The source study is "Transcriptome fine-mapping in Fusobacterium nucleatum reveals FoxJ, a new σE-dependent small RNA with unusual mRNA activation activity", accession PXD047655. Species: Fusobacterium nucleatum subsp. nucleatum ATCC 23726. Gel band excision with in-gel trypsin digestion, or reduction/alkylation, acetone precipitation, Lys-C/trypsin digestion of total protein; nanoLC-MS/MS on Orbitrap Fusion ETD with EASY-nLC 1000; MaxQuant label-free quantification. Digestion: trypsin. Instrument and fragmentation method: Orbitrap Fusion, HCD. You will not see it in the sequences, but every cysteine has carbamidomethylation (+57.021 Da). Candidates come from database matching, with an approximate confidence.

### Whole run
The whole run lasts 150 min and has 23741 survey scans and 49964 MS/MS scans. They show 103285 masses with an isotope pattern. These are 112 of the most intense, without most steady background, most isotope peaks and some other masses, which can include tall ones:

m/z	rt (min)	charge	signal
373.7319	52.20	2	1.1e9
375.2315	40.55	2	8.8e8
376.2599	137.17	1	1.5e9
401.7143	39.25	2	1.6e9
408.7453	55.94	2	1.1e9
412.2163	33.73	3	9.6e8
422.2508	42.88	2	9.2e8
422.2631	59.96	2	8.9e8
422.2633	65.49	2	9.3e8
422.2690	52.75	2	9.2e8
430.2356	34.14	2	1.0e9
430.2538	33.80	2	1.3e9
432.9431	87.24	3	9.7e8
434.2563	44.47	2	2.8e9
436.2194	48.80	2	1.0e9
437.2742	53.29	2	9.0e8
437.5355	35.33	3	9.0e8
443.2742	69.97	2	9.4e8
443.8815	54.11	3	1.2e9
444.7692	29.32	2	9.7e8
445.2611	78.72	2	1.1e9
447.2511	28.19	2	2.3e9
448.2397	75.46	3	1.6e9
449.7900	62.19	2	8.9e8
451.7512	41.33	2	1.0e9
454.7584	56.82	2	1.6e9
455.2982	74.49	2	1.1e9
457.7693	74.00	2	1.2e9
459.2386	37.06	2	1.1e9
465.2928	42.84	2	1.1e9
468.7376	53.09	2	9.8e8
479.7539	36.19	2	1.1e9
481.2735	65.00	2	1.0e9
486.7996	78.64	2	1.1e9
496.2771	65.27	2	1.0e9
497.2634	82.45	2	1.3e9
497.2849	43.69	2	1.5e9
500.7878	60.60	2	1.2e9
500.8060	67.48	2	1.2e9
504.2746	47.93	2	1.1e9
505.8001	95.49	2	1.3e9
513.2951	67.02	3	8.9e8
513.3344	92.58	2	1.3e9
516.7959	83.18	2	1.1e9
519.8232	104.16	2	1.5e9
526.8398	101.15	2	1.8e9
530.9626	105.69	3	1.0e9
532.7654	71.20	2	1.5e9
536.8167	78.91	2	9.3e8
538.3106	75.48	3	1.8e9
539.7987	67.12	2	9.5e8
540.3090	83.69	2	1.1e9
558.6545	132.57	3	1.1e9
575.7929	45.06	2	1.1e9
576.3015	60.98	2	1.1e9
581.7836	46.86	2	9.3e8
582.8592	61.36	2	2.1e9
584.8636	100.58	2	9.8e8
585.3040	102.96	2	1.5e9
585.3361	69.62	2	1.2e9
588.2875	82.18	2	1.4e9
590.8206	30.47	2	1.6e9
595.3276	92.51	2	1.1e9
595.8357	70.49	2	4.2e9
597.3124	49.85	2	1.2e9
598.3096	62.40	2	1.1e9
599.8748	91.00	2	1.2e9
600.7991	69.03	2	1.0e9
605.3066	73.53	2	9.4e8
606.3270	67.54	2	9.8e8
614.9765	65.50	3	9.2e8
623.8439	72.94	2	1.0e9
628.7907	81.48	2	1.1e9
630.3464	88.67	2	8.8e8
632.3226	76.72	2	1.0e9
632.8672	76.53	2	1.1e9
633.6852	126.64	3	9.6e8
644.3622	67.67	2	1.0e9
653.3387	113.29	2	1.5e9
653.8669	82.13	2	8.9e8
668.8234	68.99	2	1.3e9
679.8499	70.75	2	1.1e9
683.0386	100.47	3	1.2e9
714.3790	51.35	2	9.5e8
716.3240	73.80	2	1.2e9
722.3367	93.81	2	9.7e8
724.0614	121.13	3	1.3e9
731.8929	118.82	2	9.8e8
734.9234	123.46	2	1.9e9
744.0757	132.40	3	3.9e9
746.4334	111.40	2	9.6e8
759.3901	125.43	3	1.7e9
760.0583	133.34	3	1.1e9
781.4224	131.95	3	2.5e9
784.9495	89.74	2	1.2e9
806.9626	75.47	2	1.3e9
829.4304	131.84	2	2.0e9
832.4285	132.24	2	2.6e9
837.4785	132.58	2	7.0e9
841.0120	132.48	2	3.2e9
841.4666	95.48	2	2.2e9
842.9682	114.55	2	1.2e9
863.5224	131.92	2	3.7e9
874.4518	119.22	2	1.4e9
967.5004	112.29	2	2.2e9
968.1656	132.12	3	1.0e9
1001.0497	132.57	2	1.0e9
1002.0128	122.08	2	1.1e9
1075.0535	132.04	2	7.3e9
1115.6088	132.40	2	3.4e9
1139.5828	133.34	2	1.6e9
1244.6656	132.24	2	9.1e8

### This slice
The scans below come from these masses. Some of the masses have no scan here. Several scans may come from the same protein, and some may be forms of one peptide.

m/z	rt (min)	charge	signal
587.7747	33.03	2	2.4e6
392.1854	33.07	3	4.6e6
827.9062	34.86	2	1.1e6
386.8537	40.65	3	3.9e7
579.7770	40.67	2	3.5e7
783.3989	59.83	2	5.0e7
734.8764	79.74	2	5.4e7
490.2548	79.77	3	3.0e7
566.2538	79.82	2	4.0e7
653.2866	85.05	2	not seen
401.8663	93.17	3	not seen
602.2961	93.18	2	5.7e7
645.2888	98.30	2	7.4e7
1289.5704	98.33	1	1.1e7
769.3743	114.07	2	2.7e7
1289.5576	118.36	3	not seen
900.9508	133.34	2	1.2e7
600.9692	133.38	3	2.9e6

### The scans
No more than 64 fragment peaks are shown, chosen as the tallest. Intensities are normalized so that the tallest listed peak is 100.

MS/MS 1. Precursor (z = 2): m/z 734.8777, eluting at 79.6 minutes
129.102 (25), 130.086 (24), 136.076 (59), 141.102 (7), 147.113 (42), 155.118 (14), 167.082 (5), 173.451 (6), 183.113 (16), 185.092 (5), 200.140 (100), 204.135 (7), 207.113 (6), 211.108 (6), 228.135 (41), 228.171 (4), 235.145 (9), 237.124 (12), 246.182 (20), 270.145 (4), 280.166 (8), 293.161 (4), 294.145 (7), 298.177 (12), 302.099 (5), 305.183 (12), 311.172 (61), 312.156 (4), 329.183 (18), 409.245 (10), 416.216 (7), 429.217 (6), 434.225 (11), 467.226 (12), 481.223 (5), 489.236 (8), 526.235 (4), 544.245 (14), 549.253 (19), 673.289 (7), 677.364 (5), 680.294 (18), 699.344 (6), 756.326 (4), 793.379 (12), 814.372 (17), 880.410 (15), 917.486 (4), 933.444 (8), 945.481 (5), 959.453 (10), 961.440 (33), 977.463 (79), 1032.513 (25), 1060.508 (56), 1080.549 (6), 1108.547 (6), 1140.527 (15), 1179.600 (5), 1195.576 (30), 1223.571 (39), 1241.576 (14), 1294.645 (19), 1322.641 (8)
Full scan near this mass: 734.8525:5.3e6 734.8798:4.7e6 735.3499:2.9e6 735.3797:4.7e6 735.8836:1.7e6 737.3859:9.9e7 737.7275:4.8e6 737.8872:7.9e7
Fragment ions: y1 +K 147.113 | y2 +V 246.182 | y3 +Y 409.245 | y11^2 677.364 | b3 +DGE 302.099 | b6 +QLR 699.344 | b7 +D 814.372 | b8 +F 961.440 | b8^2 481.223 | b9 +V 1060.508 | b10 +Y 1223.571 | b11 +V 1322.641 | y1-H2O 129.102 | y1-NH3 130.086 | y2-H2O 228.171 | a8 933.444 | a9 1032.513 | a10 1195.576 | a11 1294.645 | immonium Y 136.076
Ranking:
#1 DGEQLRDFVYVK [almost certain, 99%]
Protein: ADP-L-glycero-D-manno-heptose-6-epimerase (hldD, Q8RIA5)
Probably co-isolated: NITYPSLMDETGK (2+), giving y2 204.135 | b2 228.135 | y3 305.183 | b3 329.183 | y4 434.225 | y5 549.253 | y6 680.294 | y7 793.379 | y8 880.410 | y9 977.463 | y10 1140.527 | y11 1241.576

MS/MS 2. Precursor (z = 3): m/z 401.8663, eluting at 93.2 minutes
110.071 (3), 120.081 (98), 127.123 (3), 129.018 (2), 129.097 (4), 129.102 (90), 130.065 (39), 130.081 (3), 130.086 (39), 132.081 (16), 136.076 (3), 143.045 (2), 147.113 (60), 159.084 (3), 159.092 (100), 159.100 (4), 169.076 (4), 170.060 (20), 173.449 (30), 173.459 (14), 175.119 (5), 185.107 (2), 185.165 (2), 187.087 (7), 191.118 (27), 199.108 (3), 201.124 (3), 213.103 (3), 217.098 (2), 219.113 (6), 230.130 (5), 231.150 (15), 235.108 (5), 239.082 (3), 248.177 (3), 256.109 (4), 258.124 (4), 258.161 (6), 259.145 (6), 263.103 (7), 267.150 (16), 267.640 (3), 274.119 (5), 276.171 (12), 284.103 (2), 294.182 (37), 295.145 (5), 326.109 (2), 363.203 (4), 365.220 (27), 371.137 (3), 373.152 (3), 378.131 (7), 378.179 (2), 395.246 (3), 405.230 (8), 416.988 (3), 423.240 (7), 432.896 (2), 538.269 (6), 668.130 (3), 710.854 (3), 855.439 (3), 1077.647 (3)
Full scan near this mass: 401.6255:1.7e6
Fragment ions: y1 +K 147.113 | y2 +F 294.182 | y3 +A 365.220 | b2 +KF 276.171 | b3 +F 423.240 | b4 +D 538.269 | y1-H2O 129.102 | y1-NH3 130.086 | y4-NH3^2 267.640 | b2-H2O 258.161 | b2-NH3 259.145 | b3-H2O 405.230 | a2 248.177 | a3 395.246 | AF-CO internal 191.118 | AF internal 219.113 | WA-CO internal 230.130 | FD-CO internal 235.108 | WA internal 258.124 | FD internal 263.103 | FF-CO internal 267.150 | FF internal 295.145 | DWA internal 373.152 | FDD internal 378.131 | immonium F 120.081 | immonium W 159.092
Ranking:
#1 KFFDDWAFK [almost certain, 99%]
Protein: ADP-L-glycero-D-manno-heptose-6-epimerase (hldD, Q8RIA5)

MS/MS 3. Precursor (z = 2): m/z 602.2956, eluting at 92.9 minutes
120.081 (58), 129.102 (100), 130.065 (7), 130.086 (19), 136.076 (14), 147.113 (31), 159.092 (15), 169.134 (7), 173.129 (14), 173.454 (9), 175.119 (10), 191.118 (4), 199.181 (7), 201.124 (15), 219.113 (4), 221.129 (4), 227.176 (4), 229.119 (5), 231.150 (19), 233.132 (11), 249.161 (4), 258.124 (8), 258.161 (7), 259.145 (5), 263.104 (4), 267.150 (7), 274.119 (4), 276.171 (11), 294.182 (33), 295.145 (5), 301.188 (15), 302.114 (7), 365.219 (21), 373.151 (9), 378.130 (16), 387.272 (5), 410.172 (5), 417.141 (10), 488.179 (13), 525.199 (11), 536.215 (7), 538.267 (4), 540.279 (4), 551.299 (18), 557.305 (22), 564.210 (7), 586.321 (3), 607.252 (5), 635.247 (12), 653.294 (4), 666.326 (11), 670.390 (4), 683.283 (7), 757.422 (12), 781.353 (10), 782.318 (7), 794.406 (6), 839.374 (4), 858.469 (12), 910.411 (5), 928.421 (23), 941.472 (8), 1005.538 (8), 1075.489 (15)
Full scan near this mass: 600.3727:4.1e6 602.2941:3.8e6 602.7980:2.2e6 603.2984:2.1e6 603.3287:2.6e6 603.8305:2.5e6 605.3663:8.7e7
Same neutral mass as scan 2, at another charge and at about the same time. Recurring here: that scan's b2, b4, y1, y2 and y3.
Fragment ions: y1 +K 147.113 | y2 +F 294.182 | y3 +A 365.219 | y4 +W 551.299 | y5 +D 666.326 | y6 +D 781.353 | y7 +F 928.421 | y8 +F 1075.489 | b2 +KF 276.171 | b4 +FD 538.267 | b5 +D 653.294 | b6 +W 839.374 | b7 +A 910.411 | y1-H2O 129.102 | y1-NH3 130.086 | b2-H2O 258.161 | b2-NH3 259.145 | DWA internal 373.151 | FDD internal 378.130 | FFD internal 410.172 | DDW internal 417.141 | DDWA internal 488.179 | FFDD internal 525.199 | FDDW internal 564.210 | immonium F 120.081 | immonium W 159.092
Ranking:
#1 KFFDDWAFK [almost certain, 99%]
Protein: ADP-L-glycero-D-manno-heptose-6-epimerase (hldD, Q8RIA5)

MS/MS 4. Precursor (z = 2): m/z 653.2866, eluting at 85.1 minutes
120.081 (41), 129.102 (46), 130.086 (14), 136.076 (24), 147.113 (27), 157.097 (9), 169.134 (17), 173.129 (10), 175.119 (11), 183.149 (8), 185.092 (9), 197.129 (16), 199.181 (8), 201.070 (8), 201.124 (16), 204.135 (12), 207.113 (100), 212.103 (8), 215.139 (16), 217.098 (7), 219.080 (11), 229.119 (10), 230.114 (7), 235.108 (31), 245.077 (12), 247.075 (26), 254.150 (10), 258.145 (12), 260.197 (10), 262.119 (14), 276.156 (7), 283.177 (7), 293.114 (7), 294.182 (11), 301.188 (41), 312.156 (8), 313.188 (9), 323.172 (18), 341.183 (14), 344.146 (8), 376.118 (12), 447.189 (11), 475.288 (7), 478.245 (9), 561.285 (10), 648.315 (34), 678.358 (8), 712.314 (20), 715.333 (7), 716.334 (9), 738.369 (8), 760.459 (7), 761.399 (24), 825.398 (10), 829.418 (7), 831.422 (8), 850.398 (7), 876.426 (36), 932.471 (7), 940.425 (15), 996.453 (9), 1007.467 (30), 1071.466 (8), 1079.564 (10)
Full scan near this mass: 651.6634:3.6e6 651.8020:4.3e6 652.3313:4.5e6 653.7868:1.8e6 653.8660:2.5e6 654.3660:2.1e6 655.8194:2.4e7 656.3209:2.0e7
Fragment ions: y1 +R 175.119 | y4 +ATM 478.245 | y6 +SM(+15.99) 712.314 | y7 +L 825.398 | y8 +D 940.425 | y9 +M 1071.466 | b2 +SF 235.108 | y5-CH4SO 561.285 | y6-CH4SO 648.315 | y7-CH4SO 761.399 | y8-CH4SO 876.426 | y9-CH4SO 1007.467 | b2-H2O 217.098 | a2 207.113 | MDLS internal 447.189 | immonium F 120.081
Ranking:
#1 SFMDLSM(+15.99)ATMR [highly likely, 95%]
Protein: ADP-L-glycero-D-manno-heptose-6-epimerase (hldD, Q8RIA5)

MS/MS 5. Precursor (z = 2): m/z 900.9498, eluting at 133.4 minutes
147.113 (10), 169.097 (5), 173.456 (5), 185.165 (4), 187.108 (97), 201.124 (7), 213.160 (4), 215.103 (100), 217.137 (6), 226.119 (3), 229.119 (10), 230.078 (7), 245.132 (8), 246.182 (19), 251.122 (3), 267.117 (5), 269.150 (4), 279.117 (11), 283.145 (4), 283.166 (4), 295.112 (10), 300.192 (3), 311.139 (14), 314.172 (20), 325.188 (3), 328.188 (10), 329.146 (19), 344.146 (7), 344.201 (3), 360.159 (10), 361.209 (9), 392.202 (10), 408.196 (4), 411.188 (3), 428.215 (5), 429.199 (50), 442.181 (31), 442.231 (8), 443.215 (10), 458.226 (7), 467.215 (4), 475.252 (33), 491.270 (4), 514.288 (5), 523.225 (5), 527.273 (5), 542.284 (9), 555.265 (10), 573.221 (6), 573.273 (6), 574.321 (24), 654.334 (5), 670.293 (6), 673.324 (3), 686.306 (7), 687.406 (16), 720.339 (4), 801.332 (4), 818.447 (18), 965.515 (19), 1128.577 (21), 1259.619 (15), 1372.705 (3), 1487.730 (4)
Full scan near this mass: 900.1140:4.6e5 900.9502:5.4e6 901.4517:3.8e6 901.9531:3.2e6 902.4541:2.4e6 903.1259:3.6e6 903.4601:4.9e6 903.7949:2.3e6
Fragment ions: y1 +K 147.113 | y2 +V 246.182 | y3 +D 361.209 | y4 +N 475.252 | y5 +V 574.321 | y6 +L 687.406 | y7 +M 818.447 | y8 +F 965.515 | y9 +Y 1128.577 | y10 +M 1259.619 | y11 +I 1372.705 | y12 +D 1487.730 | b2 +DV 215.103 | b3 +V 314.172 | b4 +D 429.199 | b5 +I 542.284 | b6 +M 673.324 | y4-NH3 458.226 | b4-H2O 411.188 | a2 187.108 | a5 514.288 | LV-CO internal 185.165 | DI-CO internal 201.124 | LV internal 213.160 | IM-CO internal 217.137 | DI internal 229.119 | ND internal 230.078 | IM internal 245.132 | FM-CO internal 251.122 | MY-CO internal 267.117 | FM internal 279.117 | YF-CO internal 283.145 | MY internal 295.112 | YF internal 311.139 | VDI internal 328.188 | VND internal 329.146 | MLV internal 344.201 | DIM internal 360.159 | FML internal 392.202 | IMY internal 408.196 | VNDV internal 428.215 | MYF internal 442.181 | LVND internal 442.231 | FMLV internal 491.270 | DIMY internal 523.225 | IMYF internal 555.265 | MYFM internal 573.221
Ranking:
#1 DVVDIMYFMLVNDVK [almost certain, 99%]
Protein: ADP-L-glycero-D-manno-heptose-6-epimerase (hldD, Q8RIA5)

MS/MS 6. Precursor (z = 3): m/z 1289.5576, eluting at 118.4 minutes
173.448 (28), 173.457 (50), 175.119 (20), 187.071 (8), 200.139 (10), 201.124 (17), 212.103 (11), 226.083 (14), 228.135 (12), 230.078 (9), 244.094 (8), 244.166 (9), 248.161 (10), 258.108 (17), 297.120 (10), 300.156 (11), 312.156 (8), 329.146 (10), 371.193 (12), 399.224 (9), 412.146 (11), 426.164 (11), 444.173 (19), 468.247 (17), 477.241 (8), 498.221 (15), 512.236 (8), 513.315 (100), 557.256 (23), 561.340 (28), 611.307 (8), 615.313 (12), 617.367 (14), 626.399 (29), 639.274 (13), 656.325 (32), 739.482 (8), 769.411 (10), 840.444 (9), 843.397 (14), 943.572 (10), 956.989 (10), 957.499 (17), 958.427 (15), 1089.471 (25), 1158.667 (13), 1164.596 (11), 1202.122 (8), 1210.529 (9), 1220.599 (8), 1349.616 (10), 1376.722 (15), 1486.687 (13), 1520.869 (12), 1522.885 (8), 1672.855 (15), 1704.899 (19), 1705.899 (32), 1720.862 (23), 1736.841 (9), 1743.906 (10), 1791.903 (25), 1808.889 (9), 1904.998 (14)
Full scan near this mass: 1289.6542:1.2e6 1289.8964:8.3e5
Fragment ions: y2 +TK 248.161 | y4 +GY 468.247 | y5 +F 615.313 | y7 +NN 843.397 | y8 +D 958.427 | y9 +M 1089.471 | y11 +FL 1349.616 | b2 +EN 244.094 | b2-H2O 226.083 | b3-H2O 297.120 | b4-H2O 412.146 | b6-H2O 639.274
Ranking:
#1 ENADNIEAVIHMGACSATTETDADFLMDNNFGYTK isolated at M+1 [about even, 60%]
Protein: ADP-L-glycero-D-manno-heptose-6-epimerase (hldD, Q8RIA5), if the peptide is right

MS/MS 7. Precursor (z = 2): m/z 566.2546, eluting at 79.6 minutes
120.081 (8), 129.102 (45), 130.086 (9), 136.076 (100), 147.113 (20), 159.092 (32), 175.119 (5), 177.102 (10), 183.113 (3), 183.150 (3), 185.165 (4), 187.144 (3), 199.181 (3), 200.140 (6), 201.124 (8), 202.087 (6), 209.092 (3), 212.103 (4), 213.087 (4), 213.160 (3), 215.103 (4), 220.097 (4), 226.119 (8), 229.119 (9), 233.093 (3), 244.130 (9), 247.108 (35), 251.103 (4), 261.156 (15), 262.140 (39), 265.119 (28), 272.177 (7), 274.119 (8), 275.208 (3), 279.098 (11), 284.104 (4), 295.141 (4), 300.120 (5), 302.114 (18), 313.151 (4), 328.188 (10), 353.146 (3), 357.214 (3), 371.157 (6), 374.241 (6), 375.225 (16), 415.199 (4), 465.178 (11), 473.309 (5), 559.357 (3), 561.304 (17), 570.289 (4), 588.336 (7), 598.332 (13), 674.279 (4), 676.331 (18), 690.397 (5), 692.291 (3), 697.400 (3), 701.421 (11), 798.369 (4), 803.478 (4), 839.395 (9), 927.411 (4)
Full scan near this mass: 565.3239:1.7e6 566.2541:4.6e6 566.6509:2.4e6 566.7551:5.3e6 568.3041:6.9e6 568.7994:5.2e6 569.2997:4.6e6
Fragment ions: y1 +K 147.113 | y2 +D 262.140 | y3 +I 375.225 | y4 +W 561.304 | y5 +D 676.331 | y6 +Y 839.395 | y1-H2O 129.102 | y1-NH3 130.086 | y2-H2O 244.130 | y3-H2O 357.214 | a2 265.119 | ID-CO internal 201.124 | ID internal 229.119 | YD-CO internal 251.103 | DW-CO internal 274.119 | YD internal 279.098 | DW internal 302.114 | DWI internal 415.199 | YDW internal 465.178 | immonium Y 136.076 | immonium W 159.092
Ranking:
#1 EYYDWIDK [almost certain, 99%]
Protein: ADP-L-glycero-D-manno-heptose-6-epimerase (hldD, Q8RIA5)

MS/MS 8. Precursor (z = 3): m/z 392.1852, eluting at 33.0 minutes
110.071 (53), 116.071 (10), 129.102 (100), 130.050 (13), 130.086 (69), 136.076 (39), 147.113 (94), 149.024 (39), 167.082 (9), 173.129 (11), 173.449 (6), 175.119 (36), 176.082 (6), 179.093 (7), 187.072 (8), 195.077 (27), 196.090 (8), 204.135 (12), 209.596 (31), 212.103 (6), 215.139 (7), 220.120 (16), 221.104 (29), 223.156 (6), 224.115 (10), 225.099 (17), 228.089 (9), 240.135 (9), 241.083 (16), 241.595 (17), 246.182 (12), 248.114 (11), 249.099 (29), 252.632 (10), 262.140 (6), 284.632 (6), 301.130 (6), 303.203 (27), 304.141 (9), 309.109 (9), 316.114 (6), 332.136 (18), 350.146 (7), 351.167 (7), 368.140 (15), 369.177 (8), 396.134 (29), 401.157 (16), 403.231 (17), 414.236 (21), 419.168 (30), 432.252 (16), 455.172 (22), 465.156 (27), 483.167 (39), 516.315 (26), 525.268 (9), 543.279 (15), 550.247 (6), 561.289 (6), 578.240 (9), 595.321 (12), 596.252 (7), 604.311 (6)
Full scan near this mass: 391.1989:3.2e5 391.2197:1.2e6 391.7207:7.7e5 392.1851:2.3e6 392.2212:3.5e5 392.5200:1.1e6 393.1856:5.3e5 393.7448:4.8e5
Fragment ions: y1 +K 147.113 | y2 +V 246.182 | y3 +G 303.203 | y5 +EE 561.289 | y1-H2O 129.102 | y1-NH3 130.086 | y4-H2O 414.236 | y5-H2O 543.279 | b3-CH4SO 350.146 | b3-H2O 396.134 | b4-H2O 483.167 | b5-H2O 596.252 | EEG internal 316.114 | immonium H 110.071
Ranking:
#1 EM(+15.99)HSLEEGVK [almost certain, 99%]
Protein: ADP-L-glycero-D-manno-heptose-6-epimerase (hldD, Q8RIA5)

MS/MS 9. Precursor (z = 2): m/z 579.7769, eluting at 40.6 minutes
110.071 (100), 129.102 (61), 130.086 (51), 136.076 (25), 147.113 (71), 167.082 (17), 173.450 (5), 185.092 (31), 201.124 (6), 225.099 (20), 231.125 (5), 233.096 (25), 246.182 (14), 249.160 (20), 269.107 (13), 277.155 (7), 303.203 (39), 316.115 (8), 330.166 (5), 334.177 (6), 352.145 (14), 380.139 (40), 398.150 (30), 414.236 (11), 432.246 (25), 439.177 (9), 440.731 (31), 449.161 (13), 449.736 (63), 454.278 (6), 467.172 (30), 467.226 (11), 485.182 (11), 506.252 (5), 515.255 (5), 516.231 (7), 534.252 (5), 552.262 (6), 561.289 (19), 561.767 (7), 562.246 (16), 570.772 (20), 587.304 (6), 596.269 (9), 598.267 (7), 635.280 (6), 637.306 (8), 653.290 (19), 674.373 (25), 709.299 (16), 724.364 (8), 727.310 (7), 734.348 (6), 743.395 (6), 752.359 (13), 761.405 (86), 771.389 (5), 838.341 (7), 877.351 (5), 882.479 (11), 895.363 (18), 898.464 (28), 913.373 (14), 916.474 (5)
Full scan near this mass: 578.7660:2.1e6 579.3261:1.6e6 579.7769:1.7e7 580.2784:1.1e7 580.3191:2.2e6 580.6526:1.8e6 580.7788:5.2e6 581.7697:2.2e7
Compared with scan 8, this peptide measures about 15.99 Da lighter. Shared peaks include that scan's y1, y2, y3 and y5.
Fragment ions: y1 +K 147.113 | y2 +V 246.182 | y3 +G 303.203 | y4 +E 432.246 | y5 +E 561.289 | y6 +L 674.373 | y7 +S 761.405 | y8 +H 898.464 | y8^2 449.736 | y9^2 +M 515.255 | b3 +EMH 398.150 | b4 +S 485.182 | b5 +L 598.267 | b6 +E 727.310 | b8 +EG 913.373 | y1-H2O 129.102 | y1-NH3 130.086 | y4-H2O 414.236 | y7-H2O 743.395 | y8-H2O^2 440.731 | y9-H2O^2 506.252 | b3-H2O 380.139 | b4-H2O 467.172 | b6-H2O 709.299 | b7-H2O 838.341 | b8-H2O 895.363 | a2 233.096 | p-H2O^2 570.772 | SL internal 201.124 | HS internal 225.099 | MH internal 269.107 | EEG internal 316.115 | SLE internal 330.166 | HSLE internal 467.226 | immonium H 110.071
Ranking:
#1 EMHSLEEGVK [almost certain, 99%]
Protein: ADP-L-glycero-D-manno-heptose-6-epimerase (hldD, Q8RIA5)

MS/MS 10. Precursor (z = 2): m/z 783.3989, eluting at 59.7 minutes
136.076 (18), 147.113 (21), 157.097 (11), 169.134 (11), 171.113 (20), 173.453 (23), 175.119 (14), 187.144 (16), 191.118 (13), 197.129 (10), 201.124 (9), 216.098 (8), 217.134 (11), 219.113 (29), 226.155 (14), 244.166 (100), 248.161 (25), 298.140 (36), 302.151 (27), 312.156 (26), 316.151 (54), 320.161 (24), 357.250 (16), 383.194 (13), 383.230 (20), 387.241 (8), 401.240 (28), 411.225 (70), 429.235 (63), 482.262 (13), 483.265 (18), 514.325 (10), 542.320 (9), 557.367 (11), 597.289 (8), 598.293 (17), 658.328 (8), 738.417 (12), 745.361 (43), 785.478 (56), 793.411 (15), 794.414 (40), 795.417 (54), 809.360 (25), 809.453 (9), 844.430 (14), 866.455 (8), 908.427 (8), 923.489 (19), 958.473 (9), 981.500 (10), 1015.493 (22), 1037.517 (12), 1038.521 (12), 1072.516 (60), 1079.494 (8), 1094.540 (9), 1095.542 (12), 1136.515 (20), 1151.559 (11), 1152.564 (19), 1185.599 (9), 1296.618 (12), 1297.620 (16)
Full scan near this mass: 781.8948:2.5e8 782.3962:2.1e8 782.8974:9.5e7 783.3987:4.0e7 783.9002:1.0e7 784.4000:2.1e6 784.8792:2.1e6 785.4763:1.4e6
Fragment ions: -
Ranking: unidentified
A peptide near this m/z would explain some peaks: LGVGSGGGGGAPVDAYTK (2+), giving y1 147.113 | b2 171.113 | y2 248.161 | y3 411.225 | y4 482.262 | y5 597.289 | y7 793.411 | b15 1152.564

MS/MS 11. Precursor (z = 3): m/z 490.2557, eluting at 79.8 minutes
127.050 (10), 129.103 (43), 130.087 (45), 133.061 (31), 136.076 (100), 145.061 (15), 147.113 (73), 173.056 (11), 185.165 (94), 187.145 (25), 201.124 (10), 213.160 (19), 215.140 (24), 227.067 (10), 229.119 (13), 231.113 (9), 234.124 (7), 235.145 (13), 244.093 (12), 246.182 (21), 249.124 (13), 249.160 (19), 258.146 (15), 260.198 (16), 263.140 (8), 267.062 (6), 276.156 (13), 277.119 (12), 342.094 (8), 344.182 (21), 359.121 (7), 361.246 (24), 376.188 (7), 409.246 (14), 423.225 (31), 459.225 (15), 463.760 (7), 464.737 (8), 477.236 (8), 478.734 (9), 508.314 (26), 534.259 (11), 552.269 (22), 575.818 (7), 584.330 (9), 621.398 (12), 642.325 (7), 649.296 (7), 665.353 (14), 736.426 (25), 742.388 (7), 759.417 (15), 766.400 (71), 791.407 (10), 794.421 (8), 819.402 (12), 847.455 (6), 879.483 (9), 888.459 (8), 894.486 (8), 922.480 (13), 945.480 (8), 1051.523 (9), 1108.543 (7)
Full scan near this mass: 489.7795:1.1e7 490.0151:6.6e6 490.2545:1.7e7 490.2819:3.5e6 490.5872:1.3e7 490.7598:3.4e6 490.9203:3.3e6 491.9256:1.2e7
The same neutral mass as scan 1, at another charge and at about the same time. Shared peaks include that scan's y1, y2 and y3.
Fragment ions: y1 +K 147.113 | y2 +V 246.182 | y3 +Y 409.246 | y4 +V 508.314 | y7^2 +RDF 463.760 | y9^2 +QL 584.330 | b2 +DG 173.056 | y1-H2O 129.103 | y1-NH3 130.087 | y9-NH3^2 575.818 | a2 145.061 | immonium Y 136.076
Ranking:
#1 DGEQLRDFVYVK [highly likely, 90%]
Protein: ADP-L-glycero-D-manno-heptose-6-epimerase (hldD, Q8RIA5)
Probably co-isolated: VITLEFEK (2+), giving b2 213.160 | y2 276.156 | y3 423.225 | y4 552.269 | y5 665.353 | y6 766.400 | y7 879.483

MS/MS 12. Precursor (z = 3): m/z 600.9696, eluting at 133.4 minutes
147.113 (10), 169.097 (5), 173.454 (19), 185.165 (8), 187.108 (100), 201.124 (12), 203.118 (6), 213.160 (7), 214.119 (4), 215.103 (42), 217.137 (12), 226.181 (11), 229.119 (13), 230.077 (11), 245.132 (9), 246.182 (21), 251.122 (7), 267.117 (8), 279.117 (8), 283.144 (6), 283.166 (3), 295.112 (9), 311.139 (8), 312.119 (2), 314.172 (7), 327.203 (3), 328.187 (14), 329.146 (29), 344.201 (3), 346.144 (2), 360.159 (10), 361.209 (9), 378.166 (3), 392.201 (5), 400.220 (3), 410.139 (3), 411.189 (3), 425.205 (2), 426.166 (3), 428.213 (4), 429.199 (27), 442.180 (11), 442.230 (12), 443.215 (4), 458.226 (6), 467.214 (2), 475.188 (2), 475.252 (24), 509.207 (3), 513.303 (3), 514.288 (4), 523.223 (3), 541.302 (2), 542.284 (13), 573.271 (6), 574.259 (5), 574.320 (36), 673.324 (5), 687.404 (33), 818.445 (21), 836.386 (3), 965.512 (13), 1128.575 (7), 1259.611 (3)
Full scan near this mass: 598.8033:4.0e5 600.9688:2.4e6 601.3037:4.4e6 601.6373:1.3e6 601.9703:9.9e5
Same neutral mass as scan 5, in a different charge state and at about the same time. The peaks in common include scan 5's y3, y4, y5, y6, y7, y8, y9 and y10.
Fragment ions: y1 +K 147.113 | y2 +V 246.182 | y3 +D 361.209 | y4 +N 475.252 | y5 +V 574.320 | y6 +L 687.404 | y7 +M 818.445 | y8 +F 965.512 | y9 +Y 1128.575 | y10 +M 1259.611 | b2 +DV 215.103 | b3 +V 314.172 | b4 +D 429.199 | b5 +I 542.284 | b6 +M 673.324 | b7 +Y 836.386 | y4-NH3 458.226 | b4-H2O 411.189 | a2 187.108 | a5 514.288 | LV-CO internal 185.165 | DI-CO internal 201.124 | LV internal 213.160 | VN internal 214.119 | IM-CO internal 217.137 | DI internal 229.119 | ND internal 230.077 | IM internal 245.132 | FM-CO internal 251.122 | MY-CO internal 267.117 | FM internal 279.117 | YF-CO internal 283.144 | MY internal 295.112 | YF internal 311.139 | LVN internal 327.203 | VDI internal 328.187 | VND internal 329.146 | MLV internal 344.201 | DIM internal 360.159 | FML internal 392.201 | VNDV internal 428.213 | MYF internal 442.180 | LVND internal 442.230 | DIMY internal 523.223
Ranking:
#1 DVVDIMYFMLVNDVK [almost certain, 99%]
Protein: ADP-L-glycero-D-manno-heptose-6-epimerase (hldD, Q8RIA5)

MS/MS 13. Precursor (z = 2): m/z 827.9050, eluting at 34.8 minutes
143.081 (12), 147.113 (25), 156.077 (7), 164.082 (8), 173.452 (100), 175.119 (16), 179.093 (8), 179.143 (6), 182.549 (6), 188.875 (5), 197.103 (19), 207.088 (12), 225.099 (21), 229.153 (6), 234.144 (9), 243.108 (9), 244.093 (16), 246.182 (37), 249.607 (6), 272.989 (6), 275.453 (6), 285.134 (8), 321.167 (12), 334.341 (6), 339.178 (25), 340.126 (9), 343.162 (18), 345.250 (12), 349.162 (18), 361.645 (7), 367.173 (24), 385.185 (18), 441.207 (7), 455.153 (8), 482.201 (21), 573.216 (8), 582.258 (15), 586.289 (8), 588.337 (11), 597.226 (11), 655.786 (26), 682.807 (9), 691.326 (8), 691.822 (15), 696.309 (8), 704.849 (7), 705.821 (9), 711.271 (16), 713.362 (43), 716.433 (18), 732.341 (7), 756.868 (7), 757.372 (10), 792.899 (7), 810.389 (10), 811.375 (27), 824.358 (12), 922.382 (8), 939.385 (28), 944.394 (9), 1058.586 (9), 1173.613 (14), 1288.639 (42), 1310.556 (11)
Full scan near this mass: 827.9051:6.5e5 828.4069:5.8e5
Fragment ions: y1 +K 147.113 | y2 +V 246.182 | y3 +V 345.250 | y5 +NE 588.337 | y6 +K 716.433 | y9 +NLD 1058.586 | y10 +D 1173.613 | y11 +N(+0.98) 1288.639 | y12^2 +H 713.362 | y13^2 +S 756.868 | b2 +AA 143.081 | b4 +SH 367.173 | b5 +N(+0.98) 482.201 | b6 +D 597.226 | b7 +N 711.271 | b8 +L 824.358 | b9 +D 939.385 | b12 +KNE 1310.556 | b12^2 655.786 | y2-NH3 229.153 | y12-NH3^2 704.849 | b4-H2O 349.162 | b11-H2O^2 582.258 | b13-H2O^2 696.309 | a4 339.178 | SH-CO internal 197.103 | SH-H2O internal 207.088 | SH internal 225.099 | NE internal 244.093 | SHN(+0.98) internal 340.126 | DNL internal 343.162 | SHN(+0.98)D internal 455.153 | y13^2 M+1 757.372
Ranking:
#1 AASHN(+0.98)DNLDKNEVVK [almost certain, 99%]
Protein: ADP-L-glycero-D-manno-heptose-6-epimerase (hldD, Q8RIA5)

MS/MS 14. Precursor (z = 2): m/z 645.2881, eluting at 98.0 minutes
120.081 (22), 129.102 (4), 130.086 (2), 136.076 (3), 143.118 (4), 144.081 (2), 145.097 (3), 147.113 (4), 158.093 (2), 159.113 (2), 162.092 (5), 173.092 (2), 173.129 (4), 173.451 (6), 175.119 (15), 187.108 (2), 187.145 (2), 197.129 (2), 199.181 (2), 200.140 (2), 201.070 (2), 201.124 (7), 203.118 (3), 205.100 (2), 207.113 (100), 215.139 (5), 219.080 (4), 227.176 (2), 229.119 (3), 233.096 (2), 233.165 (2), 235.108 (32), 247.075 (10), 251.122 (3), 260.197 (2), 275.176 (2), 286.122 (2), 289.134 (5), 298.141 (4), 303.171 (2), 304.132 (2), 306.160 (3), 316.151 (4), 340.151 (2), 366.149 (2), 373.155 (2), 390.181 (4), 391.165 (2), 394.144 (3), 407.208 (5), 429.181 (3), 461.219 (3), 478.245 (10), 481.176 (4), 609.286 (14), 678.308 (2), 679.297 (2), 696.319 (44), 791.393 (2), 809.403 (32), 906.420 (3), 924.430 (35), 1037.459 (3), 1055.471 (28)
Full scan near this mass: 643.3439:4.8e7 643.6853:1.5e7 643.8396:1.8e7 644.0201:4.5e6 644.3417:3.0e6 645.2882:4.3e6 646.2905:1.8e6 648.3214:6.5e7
Compared with scan 4, the neutral mass is about 16.00 Da lighter. Shared peaks include scan 4's b2, y1 and y4. Moved by the same mass: scan 4's y6 to 696.319, y7 to 809.403, y8 to 924.430, y9 to 1055.471.
Fragment ions: y1 +R 175.119 | y2 +M 306.160 | y3 +T 407.208 | y4 +A 478.245 | y5 +M 609.286 | y6 +S 696.319 | y7 +L 809.403 | y8 +D 924.430 | y9 +M 1055.471 | b2 +SF 235.108 | b3 +M 366.149 | b4 +D 481.176 | y1-NH3 158.093 | y2-NH3 289.134 | y3-NH3 390.181 | y4-NH3 461.219 | y6-H2O 678.308 | y6-NH3 679.297 | y6-NH3^2 340.151 | y7-H2O 791.393 | y8-H2O 906.420 | y9-H2O 1037.459 | a2 207.113 | AT-CO internal 145.097 | AT internal 173.092 | LS-CO internal 173.129 | SM-H2O internal 201.070 | LS internal 201.124 | TM-CO internal 205.100 | SM internal 219.080 | DL internal 229.119 | TM internal 233.096 | MD internal 247.075 | MAT-H2O internal 286.122 | DLS-H2O internal 298.141 | MAT internal 304.132 | DLS internal 316.151 | SMAT internal 391.165 | FMD internal 394.144 | immonium F 120.081
Ranking:
#1 SFMDLSMATMR [almost certain, 99%]
Protein: ADP-L-glycero-D-manno-heptose-6-epimerase (hldD, Q8RIA5)

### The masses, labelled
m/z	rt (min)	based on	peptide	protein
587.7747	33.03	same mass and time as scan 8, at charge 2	EM(+15.99)HSLEEGVK	hldD
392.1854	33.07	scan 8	EM(+15.99)HSLEEGVK	hldD
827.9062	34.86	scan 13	AASHN(+0.98)DNLDKNEVVK	hldD
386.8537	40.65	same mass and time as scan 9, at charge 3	EMHSLEEGVK	hldD
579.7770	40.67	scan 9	EMHSLEEGVK	hldD
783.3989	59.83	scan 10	unlabelled	-
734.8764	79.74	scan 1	DGEQLRDFVYVK	hldD
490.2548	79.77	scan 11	DGEQLRDFVYVK	hldD
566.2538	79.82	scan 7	EYYDWIDK	hldD
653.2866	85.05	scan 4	SFMDLSM(+15.99)ATMR	hldD
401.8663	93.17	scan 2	KFFDDWAFK	hldD
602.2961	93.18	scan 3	KFFDDWAFK	hldD
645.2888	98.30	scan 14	SFMDLSMATMR	hldD
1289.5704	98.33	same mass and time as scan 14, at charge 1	SFMDLSMATMR	hldD
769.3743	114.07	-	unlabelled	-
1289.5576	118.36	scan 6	ENADNIEAVIHMGACSATTETDADFLMDNNFGYTK isolated at M+1 (uncertain)	hldD, if the peptide is right
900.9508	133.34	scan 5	DVVDIMYFMLVNDVK	hldD
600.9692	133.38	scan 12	DVVDIMYFMLVNDVK	hldD

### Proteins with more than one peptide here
- Scans 1, 2, 3, 4, 5, 7, 8, 9, 11, 12, 13 and 14: 7 peptides of ADP-L-glycero-D-manno-heptose-6-epimerase (hldD, Q8RIA5). These scans cover residues 46-53, 150-158, 214-240, 253-278 and 309-318 of its 332 residues. Scan 6 may belong here too.